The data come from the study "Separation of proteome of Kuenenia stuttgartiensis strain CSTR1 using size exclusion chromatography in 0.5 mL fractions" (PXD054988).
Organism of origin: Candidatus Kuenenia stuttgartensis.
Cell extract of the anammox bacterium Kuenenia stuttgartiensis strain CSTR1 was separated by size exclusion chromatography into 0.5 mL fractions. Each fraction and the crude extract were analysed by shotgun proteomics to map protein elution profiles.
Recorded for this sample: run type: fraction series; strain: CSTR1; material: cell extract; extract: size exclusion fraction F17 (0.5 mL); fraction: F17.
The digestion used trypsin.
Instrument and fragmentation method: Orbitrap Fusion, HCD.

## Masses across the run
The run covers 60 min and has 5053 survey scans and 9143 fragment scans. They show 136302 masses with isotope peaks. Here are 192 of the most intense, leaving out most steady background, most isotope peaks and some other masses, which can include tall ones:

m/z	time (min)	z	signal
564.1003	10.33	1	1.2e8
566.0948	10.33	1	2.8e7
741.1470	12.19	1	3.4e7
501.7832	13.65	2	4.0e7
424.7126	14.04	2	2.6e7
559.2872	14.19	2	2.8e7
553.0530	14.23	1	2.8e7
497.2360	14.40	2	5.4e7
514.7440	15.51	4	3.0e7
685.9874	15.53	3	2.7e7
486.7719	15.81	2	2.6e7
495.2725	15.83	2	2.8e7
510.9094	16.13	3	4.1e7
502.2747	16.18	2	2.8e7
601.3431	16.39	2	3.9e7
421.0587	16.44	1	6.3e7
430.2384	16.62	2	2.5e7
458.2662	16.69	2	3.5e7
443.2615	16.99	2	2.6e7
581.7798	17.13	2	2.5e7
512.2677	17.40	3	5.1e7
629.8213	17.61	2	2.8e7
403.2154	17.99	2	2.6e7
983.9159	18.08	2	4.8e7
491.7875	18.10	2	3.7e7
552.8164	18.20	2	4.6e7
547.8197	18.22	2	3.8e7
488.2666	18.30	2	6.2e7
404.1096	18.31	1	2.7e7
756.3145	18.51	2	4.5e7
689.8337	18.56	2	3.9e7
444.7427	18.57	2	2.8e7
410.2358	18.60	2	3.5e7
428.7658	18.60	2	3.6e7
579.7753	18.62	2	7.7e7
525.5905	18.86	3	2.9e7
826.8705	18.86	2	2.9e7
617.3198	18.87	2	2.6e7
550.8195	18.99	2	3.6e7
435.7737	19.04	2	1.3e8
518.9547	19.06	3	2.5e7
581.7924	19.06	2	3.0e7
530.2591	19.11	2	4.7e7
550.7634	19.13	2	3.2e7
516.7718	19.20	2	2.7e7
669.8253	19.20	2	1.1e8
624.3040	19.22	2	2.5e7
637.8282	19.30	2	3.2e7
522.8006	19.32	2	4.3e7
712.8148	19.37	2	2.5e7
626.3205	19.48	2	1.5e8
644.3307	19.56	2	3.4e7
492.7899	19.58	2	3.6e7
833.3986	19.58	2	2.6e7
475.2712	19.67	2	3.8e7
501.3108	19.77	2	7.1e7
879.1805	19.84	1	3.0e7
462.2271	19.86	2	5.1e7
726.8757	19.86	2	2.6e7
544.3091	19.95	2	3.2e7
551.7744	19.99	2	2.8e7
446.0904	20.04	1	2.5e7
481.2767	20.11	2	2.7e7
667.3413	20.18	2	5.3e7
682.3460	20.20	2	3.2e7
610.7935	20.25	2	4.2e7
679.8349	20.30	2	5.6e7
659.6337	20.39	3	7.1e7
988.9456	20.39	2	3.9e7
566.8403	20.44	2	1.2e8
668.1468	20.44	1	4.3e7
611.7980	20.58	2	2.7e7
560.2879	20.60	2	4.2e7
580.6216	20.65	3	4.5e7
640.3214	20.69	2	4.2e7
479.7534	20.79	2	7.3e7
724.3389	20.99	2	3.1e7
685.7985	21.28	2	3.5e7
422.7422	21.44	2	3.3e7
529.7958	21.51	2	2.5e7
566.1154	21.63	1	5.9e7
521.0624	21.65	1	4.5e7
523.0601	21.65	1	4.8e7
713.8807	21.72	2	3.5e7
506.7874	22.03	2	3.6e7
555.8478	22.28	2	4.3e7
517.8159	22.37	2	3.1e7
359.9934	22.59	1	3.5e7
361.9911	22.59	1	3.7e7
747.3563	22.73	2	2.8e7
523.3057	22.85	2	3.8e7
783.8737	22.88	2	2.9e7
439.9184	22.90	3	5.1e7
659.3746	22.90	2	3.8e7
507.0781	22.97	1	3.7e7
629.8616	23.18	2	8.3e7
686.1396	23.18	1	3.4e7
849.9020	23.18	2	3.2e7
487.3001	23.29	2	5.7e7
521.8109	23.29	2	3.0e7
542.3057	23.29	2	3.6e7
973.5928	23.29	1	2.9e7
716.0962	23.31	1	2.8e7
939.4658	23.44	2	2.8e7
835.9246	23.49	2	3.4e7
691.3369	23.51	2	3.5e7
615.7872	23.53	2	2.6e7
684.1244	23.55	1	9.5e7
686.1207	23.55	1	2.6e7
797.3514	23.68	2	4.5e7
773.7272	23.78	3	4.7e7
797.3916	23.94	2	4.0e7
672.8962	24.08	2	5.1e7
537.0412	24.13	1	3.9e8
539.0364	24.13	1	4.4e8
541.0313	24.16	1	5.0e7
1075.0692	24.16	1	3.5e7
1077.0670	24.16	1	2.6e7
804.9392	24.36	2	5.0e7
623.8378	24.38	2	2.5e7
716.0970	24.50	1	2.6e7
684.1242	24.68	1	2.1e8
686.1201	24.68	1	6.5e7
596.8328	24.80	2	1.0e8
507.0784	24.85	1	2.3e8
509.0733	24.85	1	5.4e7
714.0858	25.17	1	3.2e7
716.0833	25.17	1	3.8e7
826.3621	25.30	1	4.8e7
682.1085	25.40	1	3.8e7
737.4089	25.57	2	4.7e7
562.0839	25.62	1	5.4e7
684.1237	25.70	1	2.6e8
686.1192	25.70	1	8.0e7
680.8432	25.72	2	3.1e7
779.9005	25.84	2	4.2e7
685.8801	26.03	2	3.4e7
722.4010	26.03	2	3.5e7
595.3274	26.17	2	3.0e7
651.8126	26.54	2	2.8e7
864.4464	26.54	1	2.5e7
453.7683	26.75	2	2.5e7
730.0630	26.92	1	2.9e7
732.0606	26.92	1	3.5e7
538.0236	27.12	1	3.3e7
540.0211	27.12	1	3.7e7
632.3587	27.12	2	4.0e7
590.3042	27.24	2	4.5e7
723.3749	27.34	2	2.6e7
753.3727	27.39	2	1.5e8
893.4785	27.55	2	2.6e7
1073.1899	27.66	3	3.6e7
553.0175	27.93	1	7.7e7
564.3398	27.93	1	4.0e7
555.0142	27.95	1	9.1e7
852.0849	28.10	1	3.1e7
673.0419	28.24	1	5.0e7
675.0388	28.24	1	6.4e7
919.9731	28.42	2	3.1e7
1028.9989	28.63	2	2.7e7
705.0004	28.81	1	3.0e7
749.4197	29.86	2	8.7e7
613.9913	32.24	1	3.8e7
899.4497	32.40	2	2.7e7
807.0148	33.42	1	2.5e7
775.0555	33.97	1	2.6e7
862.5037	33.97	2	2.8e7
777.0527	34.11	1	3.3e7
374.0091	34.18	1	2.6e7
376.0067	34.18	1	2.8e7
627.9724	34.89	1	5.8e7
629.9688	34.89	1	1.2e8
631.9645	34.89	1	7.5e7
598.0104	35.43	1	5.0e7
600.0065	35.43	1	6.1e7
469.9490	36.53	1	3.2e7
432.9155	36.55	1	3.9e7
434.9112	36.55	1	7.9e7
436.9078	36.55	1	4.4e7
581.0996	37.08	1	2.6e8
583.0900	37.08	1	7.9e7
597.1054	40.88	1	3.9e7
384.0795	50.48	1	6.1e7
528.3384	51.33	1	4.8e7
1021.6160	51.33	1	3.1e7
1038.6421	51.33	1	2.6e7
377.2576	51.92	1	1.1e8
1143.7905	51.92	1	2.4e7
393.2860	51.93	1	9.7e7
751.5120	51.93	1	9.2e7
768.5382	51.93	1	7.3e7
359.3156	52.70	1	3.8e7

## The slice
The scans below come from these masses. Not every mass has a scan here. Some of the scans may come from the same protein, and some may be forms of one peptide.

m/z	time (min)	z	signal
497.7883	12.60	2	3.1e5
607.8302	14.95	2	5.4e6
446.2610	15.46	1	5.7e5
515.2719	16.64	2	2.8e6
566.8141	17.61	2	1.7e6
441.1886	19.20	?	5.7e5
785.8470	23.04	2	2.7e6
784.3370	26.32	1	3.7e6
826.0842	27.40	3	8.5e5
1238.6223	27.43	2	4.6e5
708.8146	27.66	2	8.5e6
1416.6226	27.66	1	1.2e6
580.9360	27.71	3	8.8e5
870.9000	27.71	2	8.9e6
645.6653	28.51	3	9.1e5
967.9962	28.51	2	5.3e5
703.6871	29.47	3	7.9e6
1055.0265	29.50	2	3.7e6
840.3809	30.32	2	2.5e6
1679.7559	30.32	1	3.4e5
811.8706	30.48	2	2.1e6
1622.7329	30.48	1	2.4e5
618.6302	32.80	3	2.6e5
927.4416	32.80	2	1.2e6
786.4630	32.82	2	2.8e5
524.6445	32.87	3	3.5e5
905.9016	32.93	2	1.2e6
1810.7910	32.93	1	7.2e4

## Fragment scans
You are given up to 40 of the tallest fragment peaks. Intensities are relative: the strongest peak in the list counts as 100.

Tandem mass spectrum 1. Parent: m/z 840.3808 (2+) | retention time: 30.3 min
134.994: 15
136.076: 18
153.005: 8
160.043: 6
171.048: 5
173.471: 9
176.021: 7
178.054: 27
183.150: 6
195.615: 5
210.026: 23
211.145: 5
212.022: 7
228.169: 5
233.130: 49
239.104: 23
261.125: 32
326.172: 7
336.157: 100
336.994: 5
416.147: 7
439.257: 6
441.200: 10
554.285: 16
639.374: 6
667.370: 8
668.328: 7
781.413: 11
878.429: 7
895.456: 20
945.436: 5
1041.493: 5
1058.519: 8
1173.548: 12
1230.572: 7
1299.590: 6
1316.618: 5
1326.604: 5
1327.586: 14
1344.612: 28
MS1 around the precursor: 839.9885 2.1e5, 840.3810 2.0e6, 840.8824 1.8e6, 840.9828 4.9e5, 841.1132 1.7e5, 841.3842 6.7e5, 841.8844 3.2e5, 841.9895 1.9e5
Peptide: LPLDDLNNYDGNPYG, 99%
Ion assignments: 136.08 is imm. Y; 183.15 is a2; 211.15 is b2; 233.13 is internal PY-CO; 239.10 is y2; 261.13 is internal PY; 326.17 is internal PLD; 336.16 is y3; 439.26 is b4; 441.20 is internal PLDD; 554.29 is b5; 639.37 is a6; 667.37 is b6; 668.33 is internal PLDDLN; 781.41 is b7; 878.43 is b8-NH3; 895.46 is b8; 1041.49 is b9-NH3; 1058.52 is b9; 1173.55 is b10; 1230.57 is b11; 1316.62 is a12; 1326.60 is b12-H2O; 1327.59 is b12-NH3; 1344.61 is b12

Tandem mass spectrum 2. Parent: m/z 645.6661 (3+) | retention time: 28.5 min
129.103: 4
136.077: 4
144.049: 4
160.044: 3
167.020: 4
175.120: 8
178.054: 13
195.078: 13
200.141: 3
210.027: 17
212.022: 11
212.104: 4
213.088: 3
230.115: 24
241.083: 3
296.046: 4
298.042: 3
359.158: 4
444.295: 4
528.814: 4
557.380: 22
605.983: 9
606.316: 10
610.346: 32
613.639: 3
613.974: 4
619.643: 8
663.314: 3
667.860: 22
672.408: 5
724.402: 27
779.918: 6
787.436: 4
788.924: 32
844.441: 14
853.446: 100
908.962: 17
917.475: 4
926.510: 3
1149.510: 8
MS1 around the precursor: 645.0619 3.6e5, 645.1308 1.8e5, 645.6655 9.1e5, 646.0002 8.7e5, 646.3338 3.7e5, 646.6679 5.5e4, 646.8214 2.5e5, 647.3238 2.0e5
Peptide: TQEELDYLRDDLGLVR, 99%
Ion assignments: 136.08 is imm. Y; 175.12 is y1; 212.10 is b2-H2O; 213.09 is b2-NH3; 230.12 is b2; 359.16 is b3; 444.30 is y4; 528.81 is y9++; 557.38 is y5; 610.35 is y10++; 667.86 is y11++; 672.41 is y6; 724.40 is y12++; 779.92 is y13-H2O++; 787.44 is y7; 788.92 is y13++; 844.44 is y14-H2O++; 853.45 is y14++; 908.96 is y15-NH3++; 917.48 is y15++; 926.51 is y8-NH3

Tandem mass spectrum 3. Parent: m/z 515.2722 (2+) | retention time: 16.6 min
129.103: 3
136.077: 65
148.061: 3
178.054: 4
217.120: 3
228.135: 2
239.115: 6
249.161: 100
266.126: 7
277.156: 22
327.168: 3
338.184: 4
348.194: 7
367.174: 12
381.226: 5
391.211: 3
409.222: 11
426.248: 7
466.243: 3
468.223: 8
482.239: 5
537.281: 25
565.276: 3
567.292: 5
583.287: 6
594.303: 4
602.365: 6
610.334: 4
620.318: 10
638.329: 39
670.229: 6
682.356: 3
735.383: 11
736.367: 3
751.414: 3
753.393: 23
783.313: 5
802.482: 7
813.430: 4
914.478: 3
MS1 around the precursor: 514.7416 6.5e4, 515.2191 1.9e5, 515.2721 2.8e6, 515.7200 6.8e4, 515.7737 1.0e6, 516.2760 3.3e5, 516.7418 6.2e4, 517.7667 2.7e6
Peptide: YIAVTHQTP, 99%
Ion assignments: 136.08 is imm. Y; 217.12 is y2; 239.12 is internal TH; 249.16 is a2; 266.13 is internal HQ; 277.16 is b2; 327.17 is y3-H2O; 338.18 is internal VTH; 348.19 is b3; 367.17 is internal THQ; 409.22 is internal AVTH; 466.24 is internal VTHQ; 468.22 is internal THQT; 482.24 is y4; 565.28 is y5-H2O; 583.29 is y5; 682.36 is y6; 735.38 is y7-H2O; 736.37 is y7-NH3; 753.39 is y7; 813.43 is b7; 914.48 is b8

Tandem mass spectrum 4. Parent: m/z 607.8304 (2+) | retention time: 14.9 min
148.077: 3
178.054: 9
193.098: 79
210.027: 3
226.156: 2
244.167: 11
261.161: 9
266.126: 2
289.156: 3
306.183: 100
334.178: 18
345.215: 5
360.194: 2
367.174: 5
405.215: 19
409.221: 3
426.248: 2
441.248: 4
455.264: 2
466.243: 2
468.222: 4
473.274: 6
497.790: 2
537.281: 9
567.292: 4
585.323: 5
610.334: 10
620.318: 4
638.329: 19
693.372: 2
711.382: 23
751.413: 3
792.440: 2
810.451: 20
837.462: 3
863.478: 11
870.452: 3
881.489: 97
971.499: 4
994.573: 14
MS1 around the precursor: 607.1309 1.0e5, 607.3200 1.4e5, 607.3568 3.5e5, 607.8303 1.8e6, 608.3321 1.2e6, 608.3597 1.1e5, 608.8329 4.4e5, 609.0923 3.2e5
Peptide: (+57.02)-YIAVTHQTPK, 75%; else other, 25%
Ion assignments: 193.10 is a1; 226.16 is y2-H2O; 244.17 is y2; 266.13 is internal HQ; 306.18 is a2; 334.18 is b2; 345.22 is y3; 367.17 is internal THQ; 405.22 is b3; 409.22 is internal AVTH; 441.25 is y8++; 455.26 is y4-H2O; 466.24 is internal VTHQ; 468.22 is internal THQT; 473.27 is y4; 497.79 is y9++; 610.33 is y5; 693.37 is y6-H2O; 711.38 is y6; 792.44 is y7-H2O; 810.45 is y7; 863.48 is y8-H2O; 870.45 is b7; 881.49 is y8; 971.50 is b8; 994.57 is y9

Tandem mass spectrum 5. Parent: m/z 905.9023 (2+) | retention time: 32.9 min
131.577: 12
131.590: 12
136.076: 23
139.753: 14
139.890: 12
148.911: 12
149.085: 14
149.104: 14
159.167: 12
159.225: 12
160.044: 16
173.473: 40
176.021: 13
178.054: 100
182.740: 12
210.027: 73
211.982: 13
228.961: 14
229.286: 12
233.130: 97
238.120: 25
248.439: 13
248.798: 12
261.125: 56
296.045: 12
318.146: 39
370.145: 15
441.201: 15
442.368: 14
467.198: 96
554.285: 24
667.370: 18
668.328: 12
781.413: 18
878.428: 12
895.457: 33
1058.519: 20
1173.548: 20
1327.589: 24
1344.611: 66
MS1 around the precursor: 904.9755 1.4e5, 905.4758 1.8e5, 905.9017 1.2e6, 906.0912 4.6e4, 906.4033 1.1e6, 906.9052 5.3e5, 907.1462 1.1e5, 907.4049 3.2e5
Relative to scan 1, this peptide measures about 131.04 Da heavier. The peaks in common include that scan's b5, b6, b7, b8, b9, b10 and b12. Shifted by that mass: scan 1's y2 to 370.15 (y3 here), y3 to 467.20 (y4 here).
Peptide: LPLDDLNNYDGNPYGM, 99%
Ion assignments: 136.08 is imm. Y; 318.15 is internal PYG; 370.15 is y3; 441.20 is internal PLDD; 467.20 is y4; 554.29 is b5; 667.37 is b6; 668.33 is internal PLDDLN; 781.41 is b7; 878.43 is b8-NH3; 895.46 is b8; 1058.52 is b9; 1173.55 is b10; 1327.59 is b12-NH3; 1344.61 is b12

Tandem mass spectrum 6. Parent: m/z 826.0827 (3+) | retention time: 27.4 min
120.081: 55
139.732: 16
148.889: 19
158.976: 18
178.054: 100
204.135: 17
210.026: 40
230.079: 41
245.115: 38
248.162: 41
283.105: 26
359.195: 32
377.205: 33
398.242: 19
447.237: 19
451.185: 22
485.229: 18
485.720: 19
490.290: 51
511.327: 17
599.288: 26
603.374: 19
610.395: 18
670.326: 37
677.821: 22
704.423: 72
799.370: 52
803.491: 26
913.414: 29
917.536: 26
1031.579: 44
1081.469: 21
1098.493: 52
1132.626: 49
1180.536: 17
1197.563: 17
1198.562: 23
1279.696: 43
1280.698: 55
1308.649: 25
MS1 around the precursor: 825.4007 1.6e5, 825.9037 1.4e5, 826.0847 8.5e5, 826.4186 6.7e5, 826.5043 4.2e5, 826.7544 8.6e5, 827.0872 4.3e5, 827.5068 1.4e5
Peptide: LPVC(+57.02)EAENGQVFTNNVTIIETK, 99%
Ion assignments: 120.08 is imm. F; 248.16 is y2; 359.20 is y3-H2O; 377.21 is y3; 490.29 is y4; 599.29 is b5; 603.37 is y5; 670.33 is b6; 704.42 is y6; 799.37 is b7; 803.49 is y7; 913.41 is b8; 917.54 is y8; 1031.58 is y9; 1081.47 is b10-NH3; 1098.49 is b10; 1132.63 is y10; 1180.54 is b11-NH3; 1197.56 is b11; 1198.56 is b11 isotope; 1279.70 is y11; 1280.70 is y11 isotope

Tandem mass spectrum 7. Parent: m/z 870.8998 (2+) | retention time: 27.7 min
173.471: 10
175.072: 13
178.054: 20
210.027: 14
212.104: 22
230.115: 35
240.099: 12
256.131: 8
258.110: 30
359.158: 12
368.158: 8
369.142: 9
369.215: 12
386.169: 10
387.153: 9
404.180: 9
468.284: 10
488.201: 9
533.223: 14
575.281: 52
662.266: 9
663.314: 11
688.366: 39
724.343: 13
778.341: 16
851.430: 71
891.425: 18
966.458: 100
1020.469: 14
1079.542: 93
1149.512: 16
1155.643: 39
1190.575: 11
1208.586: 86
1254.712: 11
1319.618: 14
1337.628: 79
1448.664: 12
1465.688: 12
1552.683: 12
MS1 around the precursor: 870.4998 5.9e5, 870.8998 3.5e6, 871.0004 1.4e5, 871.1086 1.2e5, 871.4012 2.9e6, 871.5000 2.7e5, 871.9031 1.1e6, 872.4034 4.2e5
Peptide: SSTQEELDYLRDDLG, 99%
Ion assignments: 175.07 is b2; 212.10 is internal TQ-H2O; 230.12 is internal TQ; 258.11 is b3-H2O; 359.16 is internal TQE; 386.17 is b4-H2O; 387.15 is b4-NH3; 404.18 is b4; 488.20 is internal TQEE; 533.22 is b5; 575.28 is y5; 662.27 is b6; 688.37 is y6; 724.34 is y12-H2O++; 851.43 is y7; 966.46 is y8; 1079.54 is y9; 1190.58 is y10-H2O; 1208.59 is y10; 1319.62 is y11-H2O; 1337.63 is y11; 1448.66 is y12-NH3; 1465.69 is y12; 1552.68 is b13

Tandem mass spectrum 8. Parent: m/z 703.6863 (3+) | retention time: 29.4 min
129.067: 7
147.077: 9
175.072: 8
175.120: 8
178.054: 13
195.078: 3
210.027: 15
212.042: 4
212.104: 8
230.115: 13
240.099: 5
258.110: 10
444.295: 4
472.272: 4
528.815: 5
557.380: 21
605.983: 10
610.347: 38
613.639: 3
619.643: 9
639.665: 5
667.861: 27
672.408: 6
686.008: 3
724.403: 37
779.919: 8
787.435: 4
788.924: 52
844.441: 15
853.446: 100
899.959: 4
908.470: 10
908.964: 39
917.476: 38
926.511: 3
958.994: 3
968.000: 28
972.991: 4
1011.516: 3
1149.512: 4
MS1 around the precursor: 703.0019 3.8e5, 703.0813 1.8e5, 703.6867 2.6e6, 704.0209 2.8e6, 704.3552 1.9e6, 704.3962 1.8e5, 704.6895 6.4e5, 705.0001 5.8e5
Compared with scan 2, this peptide measures about 174.06 Da heavier. Recurring here: scan 2's y7, y9++, y10++, y11++, y12++, y13++, y14++ and y15++.
Peptide: SSTQEELDYLRDDLGLVR, 99%
Ion assignments: 147.08 is a2; 175.07 is b2; 175.12 is y1; 212.10 is internal TQ-H2O; 230.12 is internal TQ; 258.11 is b3-H2O; 444.30 is y4; 472.27 is y8++; 528.82 is y9++; 557.38 is y5; 610.35 is y10++; 667.86 is y11++; 672.41 is y6; 724.40 is y12++; 779.92 is y13-H2O++; 787.44 is y7; 788.92 is y13++; 844.44 is y14-H2O++; 853.45 is y14++; 908.47 is y15-H2O++; 908.96 is y15-NH3++; 917.48 is y15++; 926.51 is y8-NH3; 958.99 is y16-H2O++; 968.00 is y16++; 1011.52 is y17++

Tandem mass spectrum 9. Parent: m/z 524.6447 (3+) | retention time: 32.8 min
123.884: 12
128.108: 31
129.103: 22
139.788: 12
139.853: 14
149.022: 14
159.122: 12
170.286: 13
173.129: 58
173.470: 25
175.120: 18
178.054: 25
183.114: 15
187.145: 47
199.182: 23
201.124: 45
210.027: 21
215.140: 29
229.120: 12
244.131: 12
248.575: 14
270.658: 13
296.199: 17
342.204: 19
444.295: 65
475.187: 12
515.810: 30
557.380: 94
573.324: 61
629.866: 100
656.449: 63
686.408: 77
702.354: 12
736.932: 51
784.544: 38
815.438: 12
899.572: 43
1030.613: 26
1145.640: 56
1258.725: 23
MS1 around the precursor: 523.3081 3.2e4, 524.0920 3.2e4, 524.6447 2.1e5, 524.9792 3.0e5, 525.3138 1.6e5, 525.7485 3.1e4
Peptide: VTILDMDKVLGLVR, 99%
Ion assignments: 173.13 is a2; 175.12 is y1; 183.11 is b2-H2O; 187.15 is internal TI-CO; 201.12 is b2; 215.14 is internal TI; 229.12 is internal LD; 244.13 is internal DK; 296.20 is b3-H2O; 342.20 is internal ILD; 444.30 is y4; 475.19 is internal LDMD; 515.81 is y9++; 557.38 is y5; 573.32 is y10++; 629.87 is y11++; 656.45 is y6; 686.41 is y12++; 736.93 is y13++; 784.54 is y7; 899.57 is y8; 1030.61 is y9; 1145.64 is y10; 1258.73 is y11

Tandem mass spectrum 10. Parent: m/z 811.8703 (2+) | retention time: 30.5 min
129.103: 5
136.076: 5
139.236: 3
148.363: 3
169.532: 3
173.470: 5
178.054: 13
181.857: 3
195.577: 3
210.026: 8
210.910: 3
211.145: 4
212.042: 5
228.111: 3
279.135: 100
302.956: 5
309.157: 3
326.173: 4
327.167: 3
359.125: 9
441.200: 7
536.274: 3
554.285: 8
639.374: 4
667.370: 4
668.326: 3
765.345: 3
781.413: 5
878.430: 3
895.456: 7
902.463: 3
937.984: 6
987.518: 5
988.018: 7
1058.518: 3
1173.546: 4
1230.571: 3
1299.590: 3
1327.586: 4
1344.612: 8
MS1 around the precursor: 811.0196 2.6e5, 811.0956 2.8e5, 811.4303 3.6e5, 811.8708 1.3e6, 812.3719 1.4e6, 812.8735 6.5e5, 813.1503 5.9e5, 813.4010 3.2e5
Compared with scan 1, the neutral mass is about 57.02 Da lighter. The peaks in common include scan 1's b5, b6, b7, b8, b9, b10, b11 and b12. Shifted by that mass: scan 1's y3 to 279.14 (y2 here).
Peptide: LPLDDLNNYDGNPY, 99%
Ion assignments: 136.08 is imm. Y; 211.15 is b2; 279.14 is y2; 326.17 is internal PLD; 441.20 is internal PLDD; 536.27 is b5-H2O; 554.29 is b5; 639.37 is a6; 667.37 is b6; 668.33 is internal PLDDLN; 781.41 is b7; 878.43 is b8-NH3; 895.46 is b8; 1058.52 is b9; 1173.55 is b10; 1230.57 is b11; 1327.59 is b12-NH3; 1344.61 is b12

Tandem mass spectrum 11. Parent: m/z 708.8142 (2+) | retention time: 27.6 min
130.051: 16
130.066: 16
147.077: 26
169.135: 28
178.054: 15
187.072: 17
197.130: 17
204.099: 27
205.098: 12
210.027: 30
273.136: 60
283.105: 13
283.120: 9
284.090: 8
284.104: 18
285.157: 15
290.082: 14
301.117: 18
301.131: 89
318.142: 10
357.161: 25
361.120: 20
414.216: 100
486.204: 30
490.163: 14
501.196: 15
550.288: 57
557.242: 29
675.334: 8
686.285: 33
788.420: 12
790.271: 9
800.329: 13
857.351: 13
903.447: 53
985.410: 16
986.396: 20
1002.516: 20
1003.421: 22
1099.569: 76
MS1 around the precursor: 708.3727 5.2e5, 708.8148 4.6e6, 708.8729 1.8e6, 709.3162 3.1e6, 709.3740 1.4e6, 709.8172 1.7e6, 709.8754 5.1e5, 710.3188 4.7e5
Peptide: NWLPVC(+57.02)EAENGQ, 90%
Ion assignments: 130.05 is y1-NH3; 147.08 is y1; 169.14 is internal PV-CO; 187.07 is y2-NH3; 197.13 is internal PV; 204.10 is y2; 273.14 is a2; 283.12 is b2-H2O; 284.10 is b2-NH3; 290.08 is internal C(+57.02)E; 301.12 is y3-NH3; 301.13 is b2; 318.14 is y3; 357.16 is internal PVC(+57.02); 361.12 is internal C(+57.02)EA; 414.22 is b3; 486.20 is internal PVC(+57.02)E; 490.16 is internal C(+57.02)EAE; 501.20 is y5-NH3; 557.24 is internal PVC(+57.02)EA; 686.29 is internal PVC(+57.02)EAE; 790.27 is y7-NH3; 985.41 is y9-H2O; 986.40 is y9-NH3; 1003.42 is y9

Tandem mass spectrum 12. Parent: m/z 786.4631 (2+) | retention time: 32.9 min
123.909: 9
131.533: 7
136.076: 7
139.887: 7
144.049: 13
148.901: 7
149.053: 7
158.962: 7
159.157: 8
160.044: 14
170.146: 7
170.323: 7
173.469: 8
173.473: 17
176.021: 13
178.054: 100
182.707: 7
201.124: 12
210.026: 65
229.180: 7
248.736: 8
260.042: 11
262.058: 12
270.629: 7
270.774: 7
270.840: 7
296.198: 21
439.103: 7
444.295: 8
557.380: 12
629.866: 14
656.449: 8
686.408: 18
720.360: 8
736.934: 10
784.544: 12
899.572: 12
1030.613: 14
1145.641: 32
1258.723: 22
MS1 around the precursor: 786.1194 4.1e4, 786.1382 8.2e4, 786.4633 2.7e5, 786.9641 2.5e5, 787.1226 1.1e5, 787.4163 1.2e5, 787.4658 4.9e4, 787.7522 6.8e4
Same neutral mass as scan 9, in a different charge state and at about the same time. Recurring here: that scan's y7, y8, y9, y10, y11, y11++, y12++ and y13++.
Peptide: VTILDMDKVLGLVR, 99%
Ion assignments: 201.12 is b2; 296.20 is b3-H2O; 444.30 is y4; 557.38 is y5; 629.87 is y11++; 656.45 is y6; 686.41 is y12++; 736.93 is y13++; 784.54 is y7; 899.57 is y8; 1030.61 is y9; 1145.64 is y10; 1258.72 is y11

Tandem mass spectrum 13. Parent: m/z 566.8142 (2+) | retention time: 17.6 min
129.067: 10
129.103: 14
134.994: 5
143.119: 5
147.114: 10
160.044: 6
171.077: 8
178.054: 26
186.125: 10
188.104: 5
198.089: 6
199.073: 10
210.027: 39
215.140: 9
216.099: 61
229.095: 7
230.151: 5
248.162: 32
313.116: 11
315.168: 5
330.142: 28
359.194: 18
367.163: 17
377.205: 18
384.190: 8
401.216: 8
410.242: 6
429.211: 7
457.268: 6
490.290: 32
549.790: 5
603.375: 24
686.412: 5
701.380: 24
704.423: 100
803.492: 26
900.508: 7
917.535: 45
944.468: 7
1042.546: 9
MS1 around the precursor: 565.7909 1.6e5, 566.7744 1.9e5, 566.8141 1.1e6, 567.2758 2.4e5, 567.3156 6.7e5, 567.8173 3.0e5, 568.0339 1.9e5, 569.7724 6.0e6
Compared with scan 6, this peptide measures about 1343.61 Da lighter. Shared peaks include scan 6's y2, y3, y4, y5, y6, y7 and y8.
Peptide: TNNVTIIETK, 99%
Ion assignments: 129.10 is y1-H2O; 147.11 is y1; 188.10 is a2; 198.09 is b2-H2O; 199.07 is b2-NH3; 215.14 is internal TI; 216.10 is b2; 229.10 is internal NN; 230.15 is y2-H2O; 248.16 is y2; 313.12 is b3-NH3; 315.17 is internal NVT; 330.14 is b3; 359.19 is y3-H2O; 377.21 is y3; 401.22 is a4; 429.21 is b4; 457.27 is internal TIIE; 490.29 is y4; 603.38 is y5; 686.41 is y6-H2O; 704.42 is y6; 803.49 is y7; 900.51 is y8-NH3; 917.54 is y8

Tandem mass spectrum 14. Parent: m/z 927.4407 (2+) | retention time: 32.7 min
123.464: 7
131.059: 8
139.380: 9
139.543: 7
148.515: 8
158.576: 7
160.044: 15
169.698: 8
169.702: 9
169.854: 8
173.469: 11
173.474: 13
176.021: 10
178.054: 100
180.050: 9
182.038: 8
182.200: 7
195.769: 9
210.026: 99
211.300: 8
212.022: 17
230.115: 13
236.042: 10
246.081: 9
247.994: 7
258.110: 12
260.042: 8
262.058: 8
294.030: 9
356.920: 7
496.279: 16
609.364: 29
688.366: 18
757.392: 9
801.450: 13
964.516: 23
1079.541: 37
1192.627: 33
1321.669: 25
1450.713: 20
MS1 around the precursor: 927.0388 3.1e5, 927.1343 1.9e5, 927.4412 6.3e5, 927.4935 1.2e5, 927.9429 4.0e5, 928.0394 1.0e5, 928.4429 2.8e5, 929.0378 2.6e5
Against scan 7, the neutral mass is about 113.08 Da heavier. Shifted by that mass: scan 7's y5 to 688.37 (y6 here), y6 to 801.45 (y7 here), y7 to 964.52 (y8 here), y8 to 1079.54 (y9 here), y9 to 1192.63 (y10 here).
Peptide: SSTQEELDYLRDDLGL, 90%
Ion assignments: 258.11 is b3-H2O; 688.37 is y6; 801.45 is y7; 964.52 is y8; 1079.54 is y9; 1192.63 is y10; 1321.67 is y11; 1450.71 is y12

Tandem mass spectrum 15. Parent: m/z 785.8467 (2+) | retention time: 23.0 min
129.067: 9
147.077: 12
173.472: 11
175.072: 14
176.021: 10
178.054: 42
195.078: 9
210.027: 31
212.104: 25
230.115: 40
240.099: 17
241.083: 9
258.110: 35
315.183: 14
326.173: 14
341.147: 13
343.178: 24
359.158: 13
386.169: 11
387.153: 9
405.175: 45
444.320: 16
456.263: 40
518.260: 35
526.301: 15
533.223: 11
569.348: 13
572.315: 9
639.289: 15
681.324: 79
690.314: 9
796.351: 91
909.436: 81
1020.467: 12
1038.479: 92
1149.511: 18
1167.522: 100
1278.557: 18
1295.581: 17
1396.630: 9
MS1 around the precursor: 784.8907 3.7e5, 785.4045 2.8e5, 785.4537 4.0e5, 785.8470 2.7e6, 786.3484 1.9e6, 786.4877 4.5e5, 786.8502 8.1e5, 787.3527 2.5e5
Compared with scan 7, the neutral mass is about 170.11 Da lighter. The peaks in common include scan 7's b2 and b5. Shifted by that mass: that scan's y5 to 405.18 (y3 here), y6 to 518.26 (y4 here), y7 to 681.32 (y5 here), y8 to 796.35 (y6 here), y9 to 909.44 (y7 here).
Peptide: SSTQEELDYLRDD, 99%
Ion assignments: 147.08 is a2; 175.07 is b2; 212.10 is internal TQ-H2O; 230.12 is internal TQ; 258.11 is b3-H2O; 341.15 is internal TQE-H2O; 359.16 is internal TQE; 386.17 is b4-H2O; 387.15 is b4-NH3; 405.18 is y3; 518.26 is y4; 533.22 is b5; 639.29 is y10-H2O++; 681.32 is y5; 796.35 is y6; 909.44 is y7; 1020.47 is y8-H2O; 1038.48 is y8; 1149.51 is b10-NH3; 1167.52 is y9; 1278.56 is y10-NH3; 1295.58 is y10; 1396.63 is y11

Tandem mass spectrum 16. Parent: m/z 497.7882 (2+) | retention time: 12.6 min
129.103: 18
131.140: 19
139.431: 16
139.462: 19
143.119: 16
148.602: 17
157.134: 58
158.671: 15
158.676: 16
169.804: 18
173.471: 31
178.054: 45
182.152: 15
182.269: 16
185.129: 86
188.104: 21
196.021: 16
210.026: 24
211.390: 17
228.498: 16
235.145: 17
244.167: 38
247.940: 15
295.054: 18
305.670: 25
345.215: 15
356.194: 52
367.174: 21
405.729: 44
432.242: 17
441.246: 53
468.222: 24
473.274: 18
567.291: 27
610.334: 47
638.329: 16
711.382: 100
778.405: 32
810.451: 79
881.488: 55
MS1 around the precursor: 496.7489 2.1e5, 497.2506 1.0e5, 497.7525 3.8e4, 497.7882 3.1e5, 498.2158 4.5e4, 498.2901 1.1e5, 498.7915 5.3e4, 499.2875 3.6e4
Peptide: IAVTHQTPK, 99%
Ion assignments: 129.10 is y1-H2O; 157.13 is a2; 185.13 is b2; 244.17 is y2; 305.67 is y5++; 345.22 is y3; 356.19 is y6++; 367.17 is internal THQ; 405.73 is y7++; 432.24 is y8-H2O++; 441.25 is y8++; 468.22 is internal THQT; 473.27 is y4; 610.33 is y5; 711.38 is y6; 810.45 is y7; 881.49 is y8

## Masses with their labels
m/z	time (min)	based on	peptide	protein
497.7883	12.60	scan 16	IAVTHQTPK	kuste2859
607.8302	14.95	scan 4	(+57.02)-YIAVTHQTPK (uncertain)	kuste2859, if the peptide is right
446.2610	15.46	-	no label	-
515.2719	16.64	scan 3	YIAVTHQTP	kuste2859
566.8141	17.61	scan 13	TNNVTIIETK	kuste2859
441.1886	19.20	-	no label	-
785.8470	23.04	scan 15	SSTQEELDYLRDD	kuste2859
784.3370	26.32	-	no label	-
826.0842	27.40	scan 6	LPVC(+57.02)EAENGQVFTNNVTIIETK	kuste2859
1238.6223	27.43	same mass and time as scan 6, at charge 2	LPVC(+57.02)EAENGQVFTNNVTIIETK	kuste2859
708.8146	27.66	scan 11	NWLPVC(+57.02)EAENGQ	kuste2859
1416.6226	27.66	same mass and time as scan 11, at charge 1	NWLPVC(+57.02)EAENGQ	kuste2859
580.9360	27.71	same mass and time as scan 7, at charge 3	SSTQEELDYLRDDLG	kuste2859
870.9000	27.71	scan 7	SSTQEELDYLRDDLG	kuste2859
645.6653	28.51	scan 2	TQEELDYLRDDLGLVR	kuste2859
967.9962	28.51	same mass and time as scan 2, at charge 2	TQEELDYLRDDLGLVR	kuste2859
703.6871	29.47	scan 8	SSTQEELDYLRDDLGLVR	kuste2859
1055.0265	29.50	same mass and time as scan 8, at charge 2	SSTQEELDYLRDDLGLVR	kuste2859
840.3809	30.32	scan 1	LPLDDLNNYDGNPYG	kuste2859
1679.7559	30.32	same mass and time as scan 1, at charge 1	LPLDDLNNYDGNPYG	kuste2859
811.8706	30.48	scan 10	LPLDDLNNYDGNPY	kuste2859
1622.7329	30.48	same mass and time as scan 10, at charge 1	LPLDDLNNYDGNPY	kuste2859
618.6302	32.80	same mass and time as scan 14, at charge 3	SSTQEELDYLRDDLGL	kuste2859
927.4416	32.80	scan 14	SSTQEELDYLRDDLGL	kuste2859
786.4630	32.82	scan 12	VTILDMDKVLGLVR	kuste2859
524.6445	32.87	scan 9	VTILDMDKVLGLVR	kuste2859
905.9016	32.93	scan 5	LPLDDLNNYDGNPYGM	kuste2859
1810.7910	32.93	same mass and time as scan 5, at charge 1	LPLDDLNNYDGNPYGM	kuste2859

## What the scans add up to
- Scans 1, 2, 3, 5, 6, 7, 8, 9, 10, 11, 12, 13, 14, 15 and 16: 14 peptides of Hydrazine synthase subunit beta (kuste2859, Q1Q0T4, Kuenenia stuttgartiensis). These scans cover residues 237-270, 278-293 and 312-343 of its 386 residues. Scan 4 may belong here too.